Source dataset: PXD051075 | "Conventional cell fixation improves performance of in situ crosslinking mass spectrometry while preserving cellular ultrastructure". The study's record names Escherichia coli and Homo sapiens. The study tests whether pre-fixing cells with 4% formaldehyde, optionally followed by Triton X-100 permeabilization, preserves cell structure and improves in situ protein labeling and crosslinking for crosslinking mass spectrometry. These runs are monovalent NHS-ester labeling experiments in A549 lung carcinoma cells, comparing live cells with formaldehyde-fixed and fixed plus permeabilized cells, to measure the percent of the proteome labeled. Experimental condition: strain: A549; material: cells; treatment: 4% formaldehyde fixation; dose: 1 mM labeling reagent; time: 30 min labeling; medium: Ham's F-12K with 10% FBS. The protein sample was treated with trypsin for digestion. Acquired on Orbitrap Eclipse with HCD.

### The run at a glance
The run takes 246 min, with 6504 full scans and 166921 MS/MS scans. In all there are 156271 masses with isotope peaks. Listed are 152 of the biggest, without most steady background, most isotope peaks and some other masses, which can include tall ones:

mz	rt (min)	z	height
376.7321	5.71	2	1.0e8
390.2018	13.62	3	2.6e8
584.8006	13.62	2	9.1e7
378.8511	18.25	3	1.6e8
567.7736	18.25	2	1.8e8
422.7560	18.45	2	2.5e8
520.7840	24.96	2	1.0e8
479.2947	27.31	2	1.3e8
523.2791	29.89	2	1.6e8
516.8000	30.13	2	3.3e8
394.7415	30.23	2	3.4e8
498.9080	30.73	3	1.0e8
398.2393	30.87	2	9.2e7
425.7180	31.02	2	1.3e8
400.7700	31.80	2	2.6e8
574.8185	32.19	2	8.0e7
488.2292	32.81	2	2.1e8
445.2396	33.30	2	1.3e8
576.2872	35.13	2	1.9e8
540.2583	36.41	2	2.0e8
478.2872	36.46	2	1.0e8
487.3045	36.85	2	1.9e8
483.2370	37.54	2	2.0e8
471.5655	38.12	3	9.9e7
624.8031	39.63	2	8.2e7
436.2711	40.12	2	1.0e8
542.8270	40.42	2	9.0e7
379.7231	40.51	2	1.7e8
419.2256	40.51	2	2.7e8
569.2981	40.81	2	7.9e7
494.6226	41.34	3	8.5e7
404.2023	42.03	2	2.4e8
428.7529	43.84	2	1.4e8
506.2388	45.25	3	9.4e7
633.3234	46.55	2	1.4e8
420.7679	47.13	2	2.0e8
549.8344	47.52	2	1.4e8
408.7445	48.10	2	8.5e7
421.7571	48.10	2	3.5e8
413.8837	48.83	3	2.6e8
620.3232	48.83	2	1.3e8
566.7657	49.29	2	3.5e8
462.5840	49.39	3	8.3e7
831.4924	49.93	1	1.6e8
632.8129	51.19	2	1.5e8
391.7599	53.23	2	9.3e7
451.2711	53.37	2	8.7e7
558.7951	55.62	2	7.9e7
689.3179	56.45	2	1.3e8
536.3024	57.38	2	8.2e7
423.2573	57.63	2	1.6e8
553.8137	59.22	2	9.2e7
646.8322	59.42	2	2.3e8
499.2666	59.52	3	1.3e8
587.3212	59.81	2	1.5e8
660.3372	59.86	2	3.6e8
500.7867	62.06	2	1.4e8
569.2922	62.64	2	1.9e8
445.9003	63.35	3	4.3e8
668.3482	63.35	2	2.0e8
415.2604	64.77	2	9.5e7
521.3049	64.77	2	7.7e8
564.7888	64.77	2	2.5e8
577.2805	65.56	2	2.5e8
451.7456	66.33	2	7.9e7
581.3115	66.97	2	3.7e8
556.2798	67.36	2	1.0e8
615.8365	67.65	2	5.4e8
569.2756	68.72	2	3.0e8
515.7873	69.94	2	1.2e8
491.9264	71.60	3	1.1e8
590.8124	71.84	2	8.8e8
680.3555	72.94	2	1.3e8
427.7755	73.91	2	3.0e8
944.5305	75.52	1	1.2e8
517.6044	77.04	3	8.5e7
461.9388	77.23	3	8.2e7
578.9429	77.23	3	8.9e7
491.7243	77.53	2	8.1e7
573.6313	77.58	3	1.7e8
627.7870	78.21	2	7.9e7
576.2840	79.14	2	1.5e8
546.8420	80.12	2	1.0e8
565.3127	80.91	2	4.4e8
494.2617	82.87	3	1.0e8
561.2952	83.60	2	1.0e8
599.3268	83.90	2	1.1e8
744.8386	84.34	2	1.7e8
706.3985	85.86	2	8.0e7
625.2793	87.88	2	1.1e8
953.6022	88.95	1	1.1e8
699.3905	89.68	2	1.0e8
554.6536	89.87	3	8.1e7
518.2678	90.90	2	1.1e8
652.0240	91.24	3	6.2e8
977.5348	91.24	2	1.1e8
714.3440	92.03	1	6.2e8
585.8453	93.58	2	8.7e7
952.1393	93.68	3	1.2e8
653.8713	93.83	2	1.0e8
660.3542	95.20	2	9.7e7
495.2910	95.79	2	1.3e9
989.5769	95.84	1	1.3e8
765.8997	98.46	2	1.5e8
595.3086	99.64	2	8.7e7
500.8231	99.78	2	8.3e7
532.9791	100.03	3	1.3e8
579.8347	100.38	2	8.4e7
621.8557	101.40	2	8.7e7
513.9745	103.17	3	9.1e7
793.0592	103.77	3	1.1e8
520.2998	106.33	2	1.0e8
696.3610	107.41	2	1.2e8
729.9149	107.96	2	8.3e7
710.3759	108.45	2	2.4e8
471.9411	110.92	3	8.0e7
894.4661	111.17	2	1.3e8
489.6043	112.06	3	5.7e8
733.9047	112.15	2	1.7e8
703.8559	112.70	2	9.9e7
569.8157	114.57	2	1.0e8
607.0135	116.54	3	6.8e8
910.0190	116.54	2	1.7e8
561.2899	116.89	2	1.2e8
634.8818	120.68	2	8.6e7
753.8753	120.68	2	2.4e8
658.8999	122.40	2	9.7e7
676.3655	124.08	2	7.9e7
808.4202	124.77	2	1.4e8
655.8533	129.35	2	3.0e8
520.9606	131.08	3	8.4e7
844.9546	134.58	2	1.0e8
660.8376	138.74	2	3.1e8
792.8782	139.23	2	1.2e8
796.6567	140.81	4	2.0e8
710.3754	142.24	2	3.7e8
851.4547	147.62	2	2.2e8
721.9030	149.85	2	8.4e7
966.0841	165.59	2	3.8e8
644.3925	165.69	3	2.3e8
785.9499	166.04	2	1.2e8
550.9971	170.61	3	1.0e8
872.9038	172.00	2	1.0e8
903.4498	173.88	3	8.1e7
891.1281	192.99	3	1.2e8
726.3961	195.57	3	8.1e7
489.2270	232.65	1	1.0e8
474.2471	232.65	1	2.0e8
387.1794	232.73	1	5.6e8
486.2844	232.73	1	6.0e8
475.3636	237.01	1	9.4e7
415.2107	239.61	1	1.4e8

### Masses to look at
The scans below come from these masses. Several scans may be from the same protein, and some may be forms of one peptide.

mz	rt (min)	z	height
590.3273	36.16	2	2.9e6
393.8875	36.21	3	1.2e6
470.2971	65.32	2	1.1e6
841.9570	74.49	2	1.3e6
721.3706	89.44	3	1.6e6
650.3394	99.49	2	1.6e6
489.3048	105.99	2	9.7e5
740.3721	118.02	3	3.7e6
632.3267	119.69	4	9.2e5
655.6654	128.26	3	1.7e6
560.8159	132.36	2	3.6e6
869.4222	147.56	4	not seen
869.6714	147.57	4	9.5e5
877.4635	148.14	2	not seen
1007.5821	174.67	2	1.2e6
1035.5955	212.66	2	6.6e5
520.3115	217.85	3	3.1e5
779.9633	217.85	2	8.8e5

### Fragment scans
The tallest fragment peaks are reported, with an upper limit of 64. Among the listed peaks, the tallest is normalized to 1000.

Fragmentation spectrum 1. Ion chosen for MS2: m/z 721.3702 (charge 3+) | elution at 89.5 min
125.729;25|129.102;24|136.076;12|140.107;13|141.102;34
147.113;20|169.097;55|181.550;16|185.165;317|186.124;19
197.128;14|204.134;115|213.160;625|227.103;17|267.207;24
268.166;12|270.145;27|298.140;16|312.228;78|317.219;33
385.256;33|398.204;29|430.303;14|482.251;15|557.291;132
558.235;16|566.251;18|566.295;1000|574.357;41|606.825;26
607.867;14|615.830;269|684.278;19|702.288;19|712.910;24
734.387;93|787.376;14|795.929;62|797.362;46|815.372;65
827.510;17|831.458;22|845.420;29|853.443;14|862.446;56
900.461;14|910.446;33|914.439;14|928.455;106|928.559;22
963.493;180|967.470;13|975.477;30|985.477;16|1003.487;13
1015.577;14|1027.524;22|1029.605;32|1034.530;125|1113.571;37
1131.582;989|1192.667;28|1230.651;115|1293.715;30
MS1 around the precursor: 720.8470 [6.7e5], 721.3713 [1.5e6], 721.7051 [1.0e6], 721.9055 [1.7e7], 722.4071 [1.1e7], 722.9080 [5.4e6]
Assignments:
immonium Y	136.076
a2+	185.165
b2+	213.160
PEA internal	298.140
y3+	385.256
y15++	795.929
y8+	827.510
y16++	853.443
y9+	928.559
y18++	975.477
y10+	1029.605
y11+	1192.667
y12+	1293.715
Ranking:
* VLEDDPEATYTTSGGKIPIR, highly likely
Likely also present: LVVPATQC(cam)GSLIGK (2+), giving y1+ 147.113, y2+ 204.134, b3+ 312.228, y3+ 317.219, y4+ 430.303, y6+ 574.357, y7+ 734.387, y8+ 862.446, y9+ 963.493, y10+ 1034.530, y11+ 1131.582, y12+ 1230.651

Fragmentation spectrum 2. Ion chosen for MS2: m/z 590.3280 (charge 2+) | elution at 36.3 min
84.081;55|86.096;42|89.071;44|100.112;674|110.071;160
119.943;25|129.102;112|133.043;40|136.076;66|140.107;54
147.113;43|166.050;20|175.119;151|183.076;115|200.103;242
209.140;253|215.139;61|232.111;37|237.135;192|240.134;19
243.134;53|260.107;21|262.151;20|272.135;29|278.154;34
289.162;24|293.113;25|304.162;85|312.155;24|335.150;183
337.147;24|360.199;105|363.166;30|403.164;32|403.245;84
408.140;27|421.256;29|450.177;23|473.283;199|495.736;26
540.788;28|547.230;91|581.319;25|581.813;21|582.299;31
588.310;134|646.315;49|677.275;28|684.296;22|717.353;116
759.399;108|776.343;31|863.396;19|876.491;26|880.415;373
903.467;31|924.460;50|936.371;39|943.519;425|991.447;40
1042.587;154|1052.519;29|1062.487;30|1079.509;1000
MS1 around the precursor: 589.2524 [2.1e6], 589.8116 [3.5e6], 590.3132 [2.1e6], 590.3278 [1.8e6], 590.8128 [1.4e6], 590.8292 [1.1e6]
Assignments:
immonium L/I	86.096
immonium H	110.071
y1+	175.119
a2+	209.140
b2+	237.135
y2+	304.162
b3-H2O+	403.245
b3+	421.256
precursor-H2O++	581.319
precursor-NH3++	581.813
y5+	646.315
y6+	759.399
b7+	876.491
y7+	943.519
y8+	1042.587
Ranking:
* HVK(prop)LNVEER, highly likely

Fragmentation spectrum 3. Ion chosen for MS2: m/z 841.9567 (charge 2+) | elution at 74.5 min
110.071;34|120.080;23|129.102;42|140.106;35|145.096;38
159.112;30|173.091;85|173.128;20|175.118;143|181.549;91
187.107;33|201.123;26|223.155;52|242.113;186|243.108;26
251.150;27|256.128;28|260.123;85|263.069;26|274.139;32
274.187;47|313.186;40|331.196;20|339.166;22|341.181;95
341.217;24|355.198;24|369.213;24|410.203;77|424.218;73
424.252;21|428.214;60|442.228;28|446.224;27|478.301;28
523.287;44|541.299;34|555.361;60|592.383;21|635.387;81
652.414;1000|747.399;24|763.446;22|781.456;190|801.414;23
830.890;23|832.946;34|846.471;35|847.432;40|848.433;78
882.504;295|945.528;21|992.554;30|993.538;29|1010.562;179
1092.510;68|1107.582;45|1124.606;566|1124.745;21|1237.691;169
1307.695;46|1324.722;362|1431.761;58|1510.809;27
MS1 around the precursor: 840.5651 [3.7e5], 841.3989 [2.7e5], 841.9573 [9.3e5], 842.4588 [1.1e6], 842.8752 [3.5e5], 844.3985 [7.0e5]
Assignments:
a2+	145.096
SV-CO internal	159.112
b2+	173.091
SI-CO internal	173.128
y1+	175.118
SV internal	187.107
SI internal	201.123
b3-H2O+	242.113
NQ internal	243.108
SVS-H2O internal	256.128
b3+	260.123
SVS internal	274.139
y2+	274.187
b4-H2O+	341.181
b5-H2O+	428.214
b5+	446.224
PPK(prop)V internal	478.301
b6-H2O+	541.299
y4+	555.361
y5-NH3+	635.387
y5+	652.414
y13-NH3++	747.399
y6-H2O+	763.446
y6+	781.456
b8+	801.414
precursor-H2O++	832.946
y7+	882.504
y8-H2O+	992.554
y8-NH3+	993.538
y8+	1010.562
y9-NH3+	1107.582
y9+	1124.606
y10+	1237.691
y11-NH3+	1307.695
y11+	1324.722
y13+	1510.809
Ranking:
* TASVSINQTEPPK(prop)VR, highly likely

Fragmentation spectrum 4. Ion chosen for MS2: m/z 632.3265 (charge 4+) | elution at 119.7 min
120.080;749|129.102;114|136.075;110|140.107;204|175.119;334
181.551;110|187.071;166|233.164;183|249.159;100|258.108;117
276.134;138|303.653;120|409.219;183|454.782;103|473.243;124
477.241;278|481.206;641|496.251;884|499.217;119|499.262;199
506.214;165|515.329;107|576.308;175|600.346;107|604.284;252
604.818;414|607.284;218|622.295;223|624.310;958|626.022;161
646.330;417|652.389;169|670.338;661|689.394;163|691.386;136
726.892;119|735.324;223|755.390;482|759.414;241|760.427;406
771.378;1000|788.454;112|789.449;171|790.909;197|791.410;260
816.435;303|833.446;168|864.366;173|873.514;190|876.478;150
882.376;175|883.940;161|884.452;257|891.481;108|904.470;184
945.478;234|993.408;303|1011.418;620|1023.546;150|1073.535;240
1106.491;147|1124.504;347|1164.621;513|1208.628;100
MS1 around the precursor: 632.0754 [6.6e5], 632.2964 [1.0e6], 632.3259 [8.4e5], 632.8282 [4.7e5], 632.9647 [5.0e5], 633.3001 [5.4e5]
Assignments:
immonium F	120.080
y1+	175.119
GEA internal	258.108
b8++	473.243
b4+	499.262
y4+	515.329
y9++	576.308
y10++	604.818
b5+	646.330
y5+	652.389
y11++	670.338
y13++	755.390
b6+	759.414
y6+	789.449
y14++	790.909
y14++ isotope	791.410
b7+	816.435
y7+	876.478
y16++	883.940
b8+	945.478
y8+	1023.546
b10+	1073.535
y10+	1208.628
Ranking:
* QRVDFLGEAGIMGQFSHHNIIR as its M+1 isotope, almost certain

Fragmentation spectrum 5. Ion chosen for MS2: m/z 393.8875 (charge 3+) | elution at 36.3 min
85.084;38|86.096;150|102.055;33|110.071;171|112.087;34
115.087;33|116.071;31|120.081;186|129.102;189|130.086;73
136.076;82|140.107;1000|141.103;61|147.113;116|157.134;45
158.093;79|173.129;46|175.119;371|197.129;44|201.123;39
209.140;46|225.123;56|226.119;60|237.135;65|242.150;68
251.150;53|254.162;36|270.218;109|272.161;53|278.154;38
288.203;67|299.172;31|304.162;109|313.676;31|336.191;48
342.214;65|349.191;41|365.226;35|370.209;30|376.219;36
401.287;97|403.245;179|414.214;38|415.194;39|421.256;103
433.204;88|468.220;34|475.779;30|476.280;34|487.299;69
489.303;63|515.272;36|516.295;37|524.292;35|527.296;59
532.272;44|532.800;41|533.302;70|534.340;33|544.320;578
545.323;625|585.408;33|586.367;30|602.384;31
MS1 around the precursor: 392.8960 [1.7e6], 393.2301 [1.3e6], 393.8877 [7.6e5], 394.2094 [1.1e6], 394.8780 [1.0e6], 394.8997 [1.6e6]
The same neutral mass as scan 2, in a different charge state and at about the same time. Recurring here: that scan's b2+, b3+, y1+ and y2+.
Assignments:
immonium L/I	86.096
immonium E	102.055
immonium H	110.071
immonium R-NH3	112.087
y1-NH3+	158.093
y1+	175.119
a2+	209.140
b2+	237.135
y2+	304.162
b6-H2O++	365.226
b3-H2O+	403.245
y3-H2O+	415.194
b3+	421.256
y3+	433.204
y4+	532.272
b4+	534.340
Ranking:
* HVK(prop)LNVEER, highly likely

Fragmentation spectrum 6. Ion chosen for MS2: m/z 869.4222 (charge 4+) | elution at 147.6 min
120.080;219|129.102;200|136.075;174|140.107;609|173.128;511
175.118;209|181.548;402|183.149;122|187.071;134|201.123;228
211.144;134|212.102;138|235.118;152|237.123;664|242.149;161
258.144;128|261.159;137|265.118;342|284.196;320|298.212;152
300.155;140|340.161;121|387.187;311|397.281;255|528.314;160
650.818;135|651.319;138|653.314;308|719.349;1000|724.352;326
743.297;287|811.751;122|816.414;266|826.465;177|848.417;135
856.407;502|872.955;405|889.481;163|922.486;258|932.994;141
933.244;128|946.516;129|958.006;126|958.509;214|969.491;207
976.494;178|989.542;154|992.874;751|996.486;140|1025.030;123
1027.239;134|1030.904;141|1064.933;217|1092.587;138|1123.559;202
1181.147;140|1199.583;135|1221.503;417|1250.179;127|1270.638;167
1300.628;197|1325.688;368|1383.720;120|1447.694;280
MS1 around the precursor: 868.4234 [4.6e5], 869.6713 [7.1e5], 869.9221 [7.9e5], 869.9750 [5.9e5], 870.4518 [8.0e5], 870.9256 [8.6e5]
Assignments:
immonium F	120.080
immonium Y	136.075
y1+	175.118
a2+	237.123
b2+	265.118
AVL internal	284.196
PNQ internal	340.161
VLK(prop) internal	397.281
y11++	650.818
y11++ isotope	651.319
y6+	719.349
y12++	724.352
PHTYED internal	743.297
y13++	816.414
y7+	856.407
y14++	872.955
y15++	922.486
y16++	958.006
y16++ isotope	958.509
y8+	969.491
y10+	1199.583
b10+	1221.503
y11+	1300.628
y12+	1447.694
Ranking:
* TYVDPHTYEDPNQAVLK(prop)FTTEIHPSC(cam)VTR, about even

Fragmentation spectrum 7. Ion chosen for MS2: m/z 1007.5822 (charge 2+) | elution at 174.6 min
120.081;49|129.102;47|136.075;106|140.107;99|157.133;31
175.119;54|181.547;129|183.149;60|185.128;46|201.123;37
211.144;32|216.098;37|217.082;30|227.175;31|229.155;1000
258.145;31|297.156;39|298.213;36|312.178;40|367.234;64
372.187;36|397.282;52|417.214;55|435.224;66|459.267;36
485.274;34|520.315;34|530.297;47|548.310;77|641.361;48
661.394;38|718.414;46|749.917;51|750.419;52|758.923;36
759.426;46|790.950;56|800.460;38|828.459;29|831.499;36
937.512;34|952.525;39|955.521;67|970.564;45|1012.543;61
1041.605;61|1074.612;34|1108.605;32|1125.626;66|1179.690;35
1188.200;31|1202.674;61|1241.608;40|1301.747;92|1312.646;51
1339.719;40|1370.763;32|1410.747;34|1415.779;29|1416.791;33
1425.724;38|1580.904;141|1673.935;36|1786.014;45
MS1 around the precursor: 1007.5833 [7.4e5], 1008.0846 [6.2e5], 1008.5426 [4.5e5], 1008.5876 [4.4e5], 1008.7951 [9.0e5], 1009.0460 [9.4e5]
Assignments:
immonium Y	136.075
a2+	157.133
b2+	185.128
SL internal	201.123
y2-H2O+	211.144
NT internal	216.098
LL internal	227.175
y2+	229.155
TVG internal	258.145
VGIP internal	367.234
KDQ internal	372.187
LLGL internal	397.282
b4-H2O+	417.214
b4+	435.224
LKDQ internal	485.274
a5+	520.315
b5-H2O+	530.297
b5+	548.310
b6+	661.394
b7+	718.414
b14-H2O++	749.917
b14-H2O++ isotope	750.419
b14++	758.923
b14++ isotope	759.426
b16-NH3++	828.459
b8+	831.499
b10+	1074.612
b11+	1202.674
b12+	1301.747
b13+	1415.779
b13+ isotope	1416.791
b17+	1786.014
Ranking:
* IAYSLLGLKDQVNTVGIPI, almost certain

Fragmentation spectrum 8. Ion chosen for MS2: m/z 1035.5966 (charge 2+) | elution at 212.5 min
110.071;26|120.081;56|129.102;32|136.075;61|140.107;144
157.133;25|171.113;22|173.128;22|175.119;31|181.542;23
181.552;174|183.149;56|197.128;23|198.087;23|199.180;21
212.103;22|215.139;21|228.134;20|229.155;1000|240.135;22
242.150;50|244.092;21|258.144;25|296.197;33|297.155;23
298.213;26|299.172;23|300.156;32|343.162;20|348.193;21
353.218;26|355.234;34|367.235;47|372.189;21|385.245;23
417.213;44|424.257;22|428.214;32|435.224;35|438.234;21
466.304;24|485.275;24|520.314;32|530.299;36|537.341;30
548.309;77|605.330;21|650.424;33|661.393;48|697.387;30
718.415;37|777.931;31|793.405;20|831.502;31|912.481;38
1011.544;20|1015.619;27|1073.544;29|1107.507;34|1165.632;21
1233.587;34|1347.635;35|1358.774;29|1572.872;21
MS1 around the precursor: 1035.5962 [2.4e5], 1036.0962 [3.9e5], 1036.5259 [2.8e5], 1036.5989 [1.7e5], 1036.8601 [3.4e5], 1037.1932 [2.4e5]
Against scan 7, the neutral mass is about 56.03 Da heavier. The peaks in common include that scan's b4+, b5+, b6+, b7+, b8+ and y2+.
Assignments:
immonium Y	136.075
a2+	157.133
LG internal	171.113
QV internal	228.134
y2+	229.155
TVG-H2O internal	240.135
DQ internal	244.092
TVG internal	258.144
LK(prop) internal	298.213
K(prop)D internal	300.156
DQV internal	343.162
b3+	348.193
GLK(prop) internal	355.234
VGIP internal	367.235
NTVG internal	372.189
b4-H2O+	417.213
K(prop)DQ internal	428.214
b4+	435.224
a5+	520.314
b5-H2O+	530.299
b5+	548.309
b6+	661.393
b7+	718.415
b14-H2O++	777.931
b8+	831.502
b9+	1015.619
b14+	1572.872
Ranking:
* IAYSLLGLK(prop)DQVNTVGIPI, highly likely

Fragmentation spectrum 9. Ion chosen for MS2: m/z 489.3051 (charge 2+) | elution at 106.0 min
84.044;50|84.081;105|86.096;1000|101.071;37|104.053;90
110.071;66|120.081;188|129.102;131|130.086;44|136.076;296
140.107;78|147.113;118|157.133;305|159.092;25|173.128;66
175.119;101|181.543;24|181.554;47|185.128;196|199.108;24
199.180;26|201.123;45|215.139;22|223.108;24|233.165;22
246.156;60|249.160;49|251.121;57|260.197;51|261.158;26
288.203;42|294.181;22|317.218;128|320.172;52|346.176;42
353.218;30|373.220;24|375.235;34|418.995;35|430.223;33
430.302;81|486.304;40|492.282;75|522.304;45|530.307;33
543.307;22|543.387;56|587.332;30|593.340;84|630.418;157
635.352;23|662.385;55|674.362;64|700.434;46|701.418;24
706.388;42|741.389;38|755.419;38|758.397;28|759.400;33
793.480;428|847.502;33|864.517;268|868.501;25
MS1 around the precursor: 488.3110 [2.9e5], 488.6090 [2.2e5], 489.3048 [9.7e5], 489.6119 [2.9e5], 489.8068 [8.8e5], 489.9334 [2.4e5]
Assignments:
immonium K-NH3	84.081
immonium L/I	86.096
y1-H2O+	129.102
y1-NH3+	130.086
immonium Y	136.076
y1+	147.113
a2+	157.133
SL-CO internal	173.128
b2+	185.128
SL internal	201.123
y2+	260.197
y3+	317.218
y4+	430.302
y5+	543.387
y6+	630.418
y7+	793.480
y8+	864.517
Ranking:
* IAYSLLGLK, almost certain

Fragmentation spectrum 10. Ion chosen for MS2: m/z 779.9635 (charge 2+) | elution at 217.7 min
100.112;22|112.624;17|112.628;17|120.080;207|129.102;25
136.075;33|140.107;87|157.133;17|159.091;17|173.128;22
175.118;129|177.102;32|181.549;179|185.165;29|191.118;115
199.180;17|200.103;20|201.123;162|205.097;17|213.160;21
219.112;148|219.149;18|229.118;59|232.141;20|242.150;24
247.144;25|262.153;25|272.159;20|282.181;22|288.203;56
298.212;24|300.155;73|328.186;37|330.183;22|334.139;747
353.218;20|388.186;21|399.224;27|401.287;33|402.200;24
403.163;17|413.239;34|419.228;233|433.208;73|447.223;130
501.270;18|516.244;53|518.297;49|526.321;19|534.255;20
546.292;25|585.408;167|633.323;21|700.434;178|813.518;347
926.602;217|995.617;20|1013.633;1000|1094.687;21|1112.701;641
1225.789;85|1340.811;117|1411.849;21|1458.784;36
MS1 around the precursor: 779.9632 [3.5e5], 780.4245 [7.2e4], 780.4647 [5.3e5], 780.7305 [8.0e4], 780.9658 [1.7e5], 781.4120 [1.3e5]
Assignments:
immonium F	120.080
SI-CO internal	173.128
y1+	175.118
IV-CO internal	185.165
a2+	191.118
SI internal	201.123
IV internal	213.160
b2+	219.112
DI internal	229.118
DK(prop)-CO internal	272.159
y2+	288.203
K(prop)L internal	298.212
DK(prop) internal	300.155
DIV internal	328.186
b3+	334.139
ADIV internal	399.224
y3+	401.287
LDK(prop) internal	413.239
a4+	419.228
b4+	447.223
a5+	518.297
ILDK(prop) internal	526.321
b5+	546.292
y4+	585.408
b6+	633.323
y5+	700.434
y6+	813.518
y7+	926.602
y8-H2O+	995.617
y8+	1013.633
y9-H2O+	1094.687
y9+	1112.701
y10+	1225.789
y11+	1340.811
y12+	1411.849
Ranking:
* FADIVSILDK(prop)LIR, highly likely

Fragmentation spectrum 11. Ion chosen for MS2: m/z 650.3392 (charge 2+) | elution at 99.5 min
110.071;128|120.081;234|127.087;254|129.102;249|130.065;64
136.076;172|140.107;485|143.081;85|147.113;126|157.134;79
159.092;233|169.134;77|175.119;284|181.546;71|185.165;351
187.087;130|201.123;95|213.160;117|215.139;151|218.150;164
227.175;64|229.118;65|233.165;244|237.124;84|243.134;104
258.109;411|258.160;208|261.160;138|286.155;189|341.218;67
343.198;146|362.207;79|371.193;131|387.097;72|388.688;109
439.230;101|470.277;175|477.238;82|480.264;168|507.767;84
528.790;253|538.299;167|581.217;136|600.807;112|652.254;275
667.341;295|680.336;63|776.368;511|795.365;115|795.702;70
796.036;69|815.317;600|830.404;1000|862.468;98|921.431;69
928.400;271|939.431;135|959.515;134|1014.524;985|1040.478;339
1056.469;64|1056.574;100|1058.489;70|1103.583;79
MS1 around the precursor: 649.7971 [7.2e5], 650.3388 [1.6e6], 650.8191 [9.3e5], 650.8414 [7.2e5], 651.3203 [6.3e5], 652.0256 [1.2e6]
Assignments:
immonium Y	136.076
immonium W	159.092
y1+	175.119
a2+	258.160
b2+	286.155
y3+	439.230
b3+	470.277
K(prop)YE internal	477.238
y7++	507.767
y4+	538.299
y8++	600.807
y5+	667.341
y6+	830.404
y7+	1014.524
Ranking:
* VWK(prop)YEVTYR, highly likely

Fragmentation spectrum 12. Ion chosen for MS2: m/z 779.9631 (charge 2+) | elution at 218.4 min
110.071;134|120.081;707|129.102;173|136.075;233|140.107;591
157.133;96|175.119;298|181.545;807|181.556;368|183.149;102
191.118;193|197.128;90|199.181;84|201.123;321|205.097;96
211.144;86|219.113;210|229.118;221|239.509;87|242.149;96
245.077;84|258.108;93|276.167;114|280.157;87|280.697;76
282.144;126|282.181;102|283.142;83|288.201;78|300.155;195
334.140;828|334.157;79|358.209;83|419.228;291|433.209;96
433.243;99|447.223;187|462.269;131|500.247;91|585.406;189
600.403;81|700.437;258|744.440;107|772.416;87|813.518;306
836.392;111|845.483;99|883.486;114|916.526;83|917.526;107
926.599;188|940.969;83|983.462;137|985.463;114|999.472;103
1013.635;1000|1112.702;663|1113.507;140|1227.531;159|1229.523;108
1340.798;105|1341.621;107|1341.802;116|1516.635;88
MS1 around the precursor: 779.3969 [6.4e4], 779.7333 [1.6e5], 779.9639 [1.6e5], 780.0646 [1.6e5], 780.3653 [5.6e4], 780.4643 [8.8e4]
The same precursor as scan 10. Shared peaks include that scan's y1+, y2+, y4+, y5+, y6+, y7+, y8+ and y9+.
Assignments:
immonium F	120.081
y1+	175.119
a2+	191.118
SI internal	201.123
b2+	219.113
DI internal	229.118
y2+	288.201
DK(prop) internal	300.155
b3+	334.140
a4+	419.228
b4+	447.223
y4+	585.406
y5+	700.437
y6+	813.518
y7+	926.599
y8+	1013.635
y9+	1112.702
Ranking:
* FADIVSILDK(prop)LIR, highly likely

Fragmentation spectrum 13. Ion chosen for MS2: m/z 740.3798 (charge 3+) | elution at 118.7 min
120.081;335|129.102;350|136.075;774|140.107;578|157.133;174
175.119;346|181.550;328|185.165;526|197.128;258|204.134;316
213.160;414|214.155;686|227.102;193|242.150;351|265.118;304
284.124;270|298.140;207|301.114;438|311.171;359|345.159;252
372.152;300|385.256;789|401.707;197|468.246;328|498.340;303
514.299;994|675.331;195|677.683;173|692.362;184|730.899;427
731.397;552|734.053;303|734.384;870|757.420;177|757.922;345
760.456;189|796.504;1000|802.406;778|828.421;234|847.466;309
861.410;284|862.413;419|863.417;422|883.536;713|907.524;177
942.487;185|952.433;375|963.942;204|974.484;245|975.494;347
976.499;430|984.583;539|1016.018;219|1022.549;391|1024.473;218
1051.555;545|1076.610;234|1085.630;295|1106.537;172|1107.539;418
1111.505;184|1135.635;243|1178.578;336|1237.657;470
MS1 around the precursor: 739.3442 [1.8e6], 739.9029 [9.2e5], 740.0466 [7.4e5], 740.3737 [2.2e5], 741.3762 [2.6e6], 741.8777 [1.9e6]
Assignments:
immonium Y	136.075
y1+	175.119
a2+	185.165
b2+	213.160
PEA internal	298.140
y3+	385.256
y4+	498.340
y7+	796.504
y8+	883.536
b9-H2O+	952.433
y9+	984.583
y10+	1085.630
Ranking:
* VLEDDPEATYTTSGGK(prop)IPIR as its M+1 isotope, about even

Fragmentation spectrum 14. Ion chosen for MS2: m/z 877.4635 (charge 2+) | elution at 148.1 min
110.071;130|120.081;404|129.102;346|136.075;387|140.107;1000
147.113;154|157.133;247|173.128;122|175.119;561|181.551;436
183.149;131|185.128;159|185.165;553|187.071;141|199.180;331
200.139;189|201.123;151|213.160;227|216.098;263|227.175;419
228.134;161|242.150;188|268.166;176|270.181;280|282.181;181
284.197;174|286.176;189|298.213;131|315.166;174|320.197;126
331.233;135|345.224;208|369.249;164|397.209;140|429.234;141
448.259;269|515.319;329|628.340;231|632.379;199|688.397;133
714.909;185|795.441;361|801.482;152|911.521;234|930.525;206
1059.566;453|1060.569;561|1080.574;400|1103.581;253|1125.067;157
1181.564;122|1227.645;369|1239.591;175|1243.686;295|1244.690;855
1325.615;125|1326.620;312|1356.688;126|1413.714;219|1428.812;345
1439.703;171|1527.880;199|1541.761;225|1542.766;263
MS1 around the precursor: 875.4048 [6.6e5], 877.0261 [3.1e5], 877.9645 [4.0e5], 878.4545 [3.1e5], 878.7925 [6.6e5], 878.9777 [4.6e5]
Assignments:
immonium F	120.081
y1-H2O+	129.102
immonium Y	136.075
y1+	147.113
a2+	185.165
b2+	213.160
IGA internal	242.150
b3+	270.181
y4+	448.259
y5+	632.379
y6+	795.441
y9+	1080.574
y10+	1227.645
y11+	1356.688
y12+	1413.714
y14+	1541.761
y14+ isotope	1542.766
Ranking:
* VIGAGEFGEVYK(prop)GMLK, highly likely

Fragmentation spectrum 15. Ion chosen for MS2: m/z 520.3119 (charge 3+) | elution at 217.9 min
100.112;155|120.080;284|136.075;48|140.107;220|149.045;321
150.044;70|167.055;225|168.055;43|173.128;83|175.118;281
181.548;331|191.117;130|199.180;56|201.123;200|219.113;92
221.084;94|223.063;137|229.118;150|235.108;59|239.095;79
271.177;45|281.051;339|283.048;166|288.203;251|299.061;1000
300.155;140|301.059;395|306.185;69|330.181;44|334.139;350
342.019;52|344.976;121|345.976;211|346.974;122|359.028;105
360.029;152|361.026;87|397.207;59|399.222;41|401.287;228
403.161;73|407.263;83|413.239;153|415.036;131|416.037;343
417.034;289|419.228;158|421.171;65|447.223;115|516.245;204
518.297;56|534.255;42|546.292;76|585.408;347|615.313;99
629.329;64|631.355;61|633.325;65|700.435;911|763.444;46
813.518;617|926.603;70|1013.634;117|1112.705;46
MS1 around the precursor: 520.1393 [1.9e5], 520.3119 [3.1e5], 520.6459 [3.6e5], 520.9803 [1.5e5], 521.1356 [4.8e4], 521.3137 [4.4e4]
Same neutral mass as scan 10, at another charge and at about the same time. The peaks in common include that scan's y2+, y3+, y4+, y5+, y6+, y7+, y8+ and y9+.
Assignments:
immonium F	120.080
y1+	175.118
a2+	191.117
b2+	219.113
y2-NH3+	271.177
y2+	288.203
ADI internal	300.155
b3+	334.139
ADIV internal	399.222
y3+	401.287
y6++	407.263
LDK(prop) internal	413.239
a4+	419.228
b4+	447.223
a5+	518.297
b5+	546.292
y4+	585.408
b6-H2O+	615.313
b6+	633.325
y5+	700.435
y6+	813.518
y7+	926.603
y8+	1013.634
y9+	1112.705
Ranking:
* FADIVSILDK(prop)LIR, highly likely

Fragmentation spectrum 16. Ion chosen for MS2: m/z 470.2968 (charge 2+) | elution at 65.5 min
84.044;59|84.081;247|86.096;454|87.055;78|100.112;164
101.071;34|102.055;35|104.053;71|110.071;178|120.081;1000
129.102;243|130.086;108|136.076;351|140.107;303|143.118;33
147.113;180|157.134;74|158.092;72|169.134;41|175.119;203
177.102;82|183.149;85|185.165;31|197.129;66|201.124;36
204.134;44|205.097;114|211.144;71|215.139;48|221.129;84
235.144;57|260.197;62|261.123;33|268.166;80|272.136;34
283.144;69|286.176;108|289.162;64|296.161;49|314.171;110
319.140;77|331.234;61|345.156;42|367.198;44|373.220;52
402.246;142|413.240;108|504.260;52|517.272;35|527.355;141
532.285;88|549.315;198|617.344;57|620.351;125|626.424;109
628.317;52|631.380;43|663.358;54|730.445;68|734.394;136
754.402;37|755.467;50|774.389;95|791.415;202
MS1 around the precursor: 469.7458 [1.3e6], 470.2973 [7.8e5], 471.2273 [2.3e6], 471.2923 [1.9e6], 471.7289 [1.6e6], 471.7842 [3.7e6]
Assignments:
immonium E-H2O	84.044
immonium K-NH3	84.081
immonium L/I	86.096
immonium E	102.055
y1-H2O+	129.102
y1-NH3+	130.086
y1+	147.113
a1+	157.134
y2+	260.197
PVA internal	268.166
a2+	286.176
b2-H2O+	296.161
b2+	314.171
y3+	331.234
b3+	413.240
y5+	527.355
y6+	626.424
y7+	755.467
Ranking:
* K(prop)EVPVAIK, highly likely

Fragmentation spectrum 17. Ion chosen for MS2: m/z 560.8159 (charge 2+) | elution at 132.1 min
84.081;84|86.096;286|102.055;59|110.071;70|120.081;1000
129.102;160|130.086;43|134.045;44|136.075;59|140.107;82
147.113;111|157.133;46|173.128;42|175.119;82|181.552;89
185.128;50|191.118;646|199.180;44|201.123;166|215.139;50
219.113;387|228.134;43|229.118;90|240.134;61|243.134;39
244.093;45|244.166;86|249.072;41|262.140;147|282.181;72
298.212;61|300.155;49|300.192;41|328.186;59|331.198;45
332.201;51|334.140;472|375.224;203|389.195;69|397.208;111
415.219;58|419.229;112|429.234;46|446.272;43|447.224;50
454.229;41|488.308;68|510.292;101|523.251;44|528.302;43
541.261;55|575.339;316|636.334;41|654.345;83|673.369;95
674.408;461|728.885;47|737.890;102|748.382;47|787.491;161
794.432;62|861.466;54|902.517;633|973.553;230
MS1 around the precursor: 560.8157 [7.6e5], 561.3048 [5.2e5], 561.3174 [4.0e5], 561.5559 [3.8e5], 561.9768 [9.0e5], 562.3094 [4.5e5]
Relative to scan 12, this peptide measures about 438.29 Da lighter. The peaks in common include that scan's b2+, b3+ and b4+. Moved by the same mass: that scan's y4+ to 147.113 (y1+ here), y5+ to 262.140 (y2+ here), y6+ to 375.224 (y3+ here), y7+ to 488.308 (y4+ here), y8+ to 575.339 (y5+ here).
Assignments:
immonium K-NH3	84.081
immonium L/I	86.096
immonium F	120.081
y1-H2O+	129.102
y1-NH3+	130.086
y1+	147.113
SI-CO internal	173.128
a2+	191.118
SI internal	201.123
b2+	219.113
DI internal	229.118
y2+	262.140
IVS-H2O internal	282.181
ADI internal	300.155
IVS internal	300.192
DIV internal	328.186
b3+	334.140
y3+	375.224
DIVS internal	415.219
a4+	419.229
SILD internal	429.234
b4+	447.224
y4+	488.308
y5+	575.339
y6+	674.408
y7+	787.491
y8+	902.517
y9+	973.553
Ranking:
* FADIVSILDK, almost certain

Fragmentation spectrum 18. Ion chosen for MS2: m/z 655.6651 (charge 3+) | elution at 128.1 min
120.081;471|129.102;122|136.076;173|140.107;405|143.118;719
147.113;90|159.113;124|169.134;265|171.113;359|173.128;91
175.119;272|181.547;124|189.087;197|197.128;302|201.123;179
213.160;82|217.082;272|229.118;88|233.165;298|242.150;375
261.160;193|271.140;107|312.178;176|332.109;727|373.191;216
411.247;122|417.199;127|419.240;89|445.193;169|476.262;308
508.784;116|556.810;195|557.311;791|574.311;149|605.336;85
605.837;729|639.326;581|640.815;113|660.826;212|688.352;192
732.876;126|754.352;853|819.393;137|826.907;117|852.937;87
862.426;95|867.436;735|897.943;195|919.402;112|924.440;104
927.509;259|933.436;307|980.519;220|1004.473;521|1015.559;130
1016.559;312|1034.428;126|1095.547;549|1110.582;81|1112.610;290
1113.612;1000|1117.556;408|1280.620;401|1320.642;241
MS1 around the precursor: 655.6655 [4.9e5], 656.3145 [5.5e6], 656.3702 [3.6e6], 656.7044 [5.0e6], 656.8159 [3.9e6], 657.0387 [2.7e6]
Assignments:
immonium Y	136.076
a2+	143.118
b2+	171.113
y1+	175.119
b3+	242.150
y2+	312.178
GMK(prop) internal	373.191
y3+	411.247
y4+	574.311
b12++	639.326
y10++	640.815
y5+	688.352
y11++	732.876
y6+	819.393
y13++	826.907
y14++	862.426
y15++	897.943
y7+	933.436
y8+	1004.473
y9+	1117.556
y10+	1280.620
Ranking:
* GIAAGMK(prop)YLANMNYVHR, highly likely

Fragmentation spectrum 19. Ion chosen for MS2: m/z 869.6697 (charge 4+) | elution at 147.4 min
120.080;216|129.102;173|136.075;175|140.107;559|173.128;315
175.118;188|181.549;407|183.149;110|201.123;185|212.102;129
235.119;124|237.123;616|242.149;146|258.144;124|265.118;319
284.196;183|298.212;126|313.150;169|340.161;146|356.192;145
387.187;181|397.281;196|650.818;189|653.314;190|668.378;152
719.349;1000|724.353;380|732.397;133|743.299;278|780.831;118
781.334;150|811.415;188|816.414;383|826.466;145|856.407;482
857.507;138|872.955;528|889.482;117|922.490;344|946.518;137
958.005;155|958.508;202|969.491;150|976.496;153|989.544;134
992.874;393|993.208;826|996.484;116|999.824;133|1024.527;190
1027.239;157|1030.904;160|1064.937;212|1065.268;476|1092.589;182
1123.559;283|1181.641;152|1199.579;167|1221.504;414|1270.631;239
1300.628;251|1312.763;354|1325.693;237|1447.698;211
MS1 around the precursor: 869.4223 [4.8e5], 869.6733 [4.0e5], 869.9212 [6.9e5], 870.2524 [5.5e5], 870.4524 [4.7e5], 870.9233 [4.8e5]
Assignments:
immonium F	120.080
immonium Y	136.075
y1+	175.118
a2+	237.123
b2+	265.118
AVL internal	284.196
PNQ internal	340.161
VLK(prop) internal	397.281
y11++	650.818
y6+	719.349
y12++	724.353
PHTYED internal	743.299
b13++	780.831
b13++ isotope	781.334
y13++	816.414
y7+	856.407
y14++	872.955
y15++	922.490
y16++	958.005
y16++ isotope	958.508
y8+	969.491
y10+	1199.579
b10+	1221.504
y11+	1300.628
y12+	1447.698
Ranking:
* TYVDPHTYEDPNQAVLK(prop)FTTEIHPSC(cam)VTR as its M+1 isotope, about even

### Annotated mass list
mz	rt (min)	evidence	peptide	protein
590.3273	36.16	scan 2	HVK(prop)LNVEER	EPHA2
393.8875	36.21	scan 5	HVK(prop)LNVEER	EPHA2
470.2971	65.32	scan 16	K(prop)EVPVAIK	EPHA2
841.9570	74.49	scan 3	TASVSINQTEPPK(prop)VR	EPHA2
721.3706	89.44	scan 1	VLEDDPEATYTTSGGKIPIR	EPHA2
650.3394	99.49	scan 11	VWK(prop)YEVTYR	EPHA2
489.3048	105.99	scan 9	IAYSLLGLK	EPHA2
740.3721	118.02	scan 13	VLEDDPEATYTTSGGK(prop)IPIR as its M+1 isotope (only a guess)	EPHA2, if the peptide is right
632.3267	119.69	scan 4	QRVDFLGEAGIMGQFSHHNIIR as its M+1 isotope	EPHA2
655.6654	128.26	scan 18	GIAAGMK(prop)YLANMNYVHR	EPHA2
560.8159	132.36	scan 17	FADIVSILDK	EPHA2
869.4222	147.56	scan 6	TYVDPHTYEDPNQAVLK(prop)FTTEIHPSC(cam)VTR (only a guess)	EPHA2, if the peptide is right
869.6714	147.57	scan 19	TYVDPHTYEDPNQAVLK(prop)FTTEIHPSC(cam)VTR as its M+1 isotope (only a guess)	EPHA2, if the peptide is right
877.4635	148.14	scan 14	VIGAGEFGEVYK(prop)GMLK	EPHA2
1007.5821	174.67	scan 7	IAYSLLGLKDQVNTVGIPI	EPHA2
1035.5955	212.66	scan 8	IAYSLLGLK(prop)DQVNTVGIPI	EPHA2
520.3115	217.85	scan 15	FADIVSILDK(prop)LIR	EPHA2
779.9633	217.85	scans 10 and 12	FADIVSILDK(prop)LIR	EPHA2

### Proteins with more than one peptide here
- Scans 1, 2, 3, 4, 5, 7, 8, 9, 10, 11, 12, 14, 15, 16, 17 and 18: 12 peptides of Ephrin type-A receptor 2 (EPHA2, P29317). These scans cover residues 160-168, 429-443, 466-474, 618-633, 639-646, 656-677, 722-738, 763-782, 864-876 and 958-976 of its 976 residues. Scans 6, 13 and 19 may belong here too.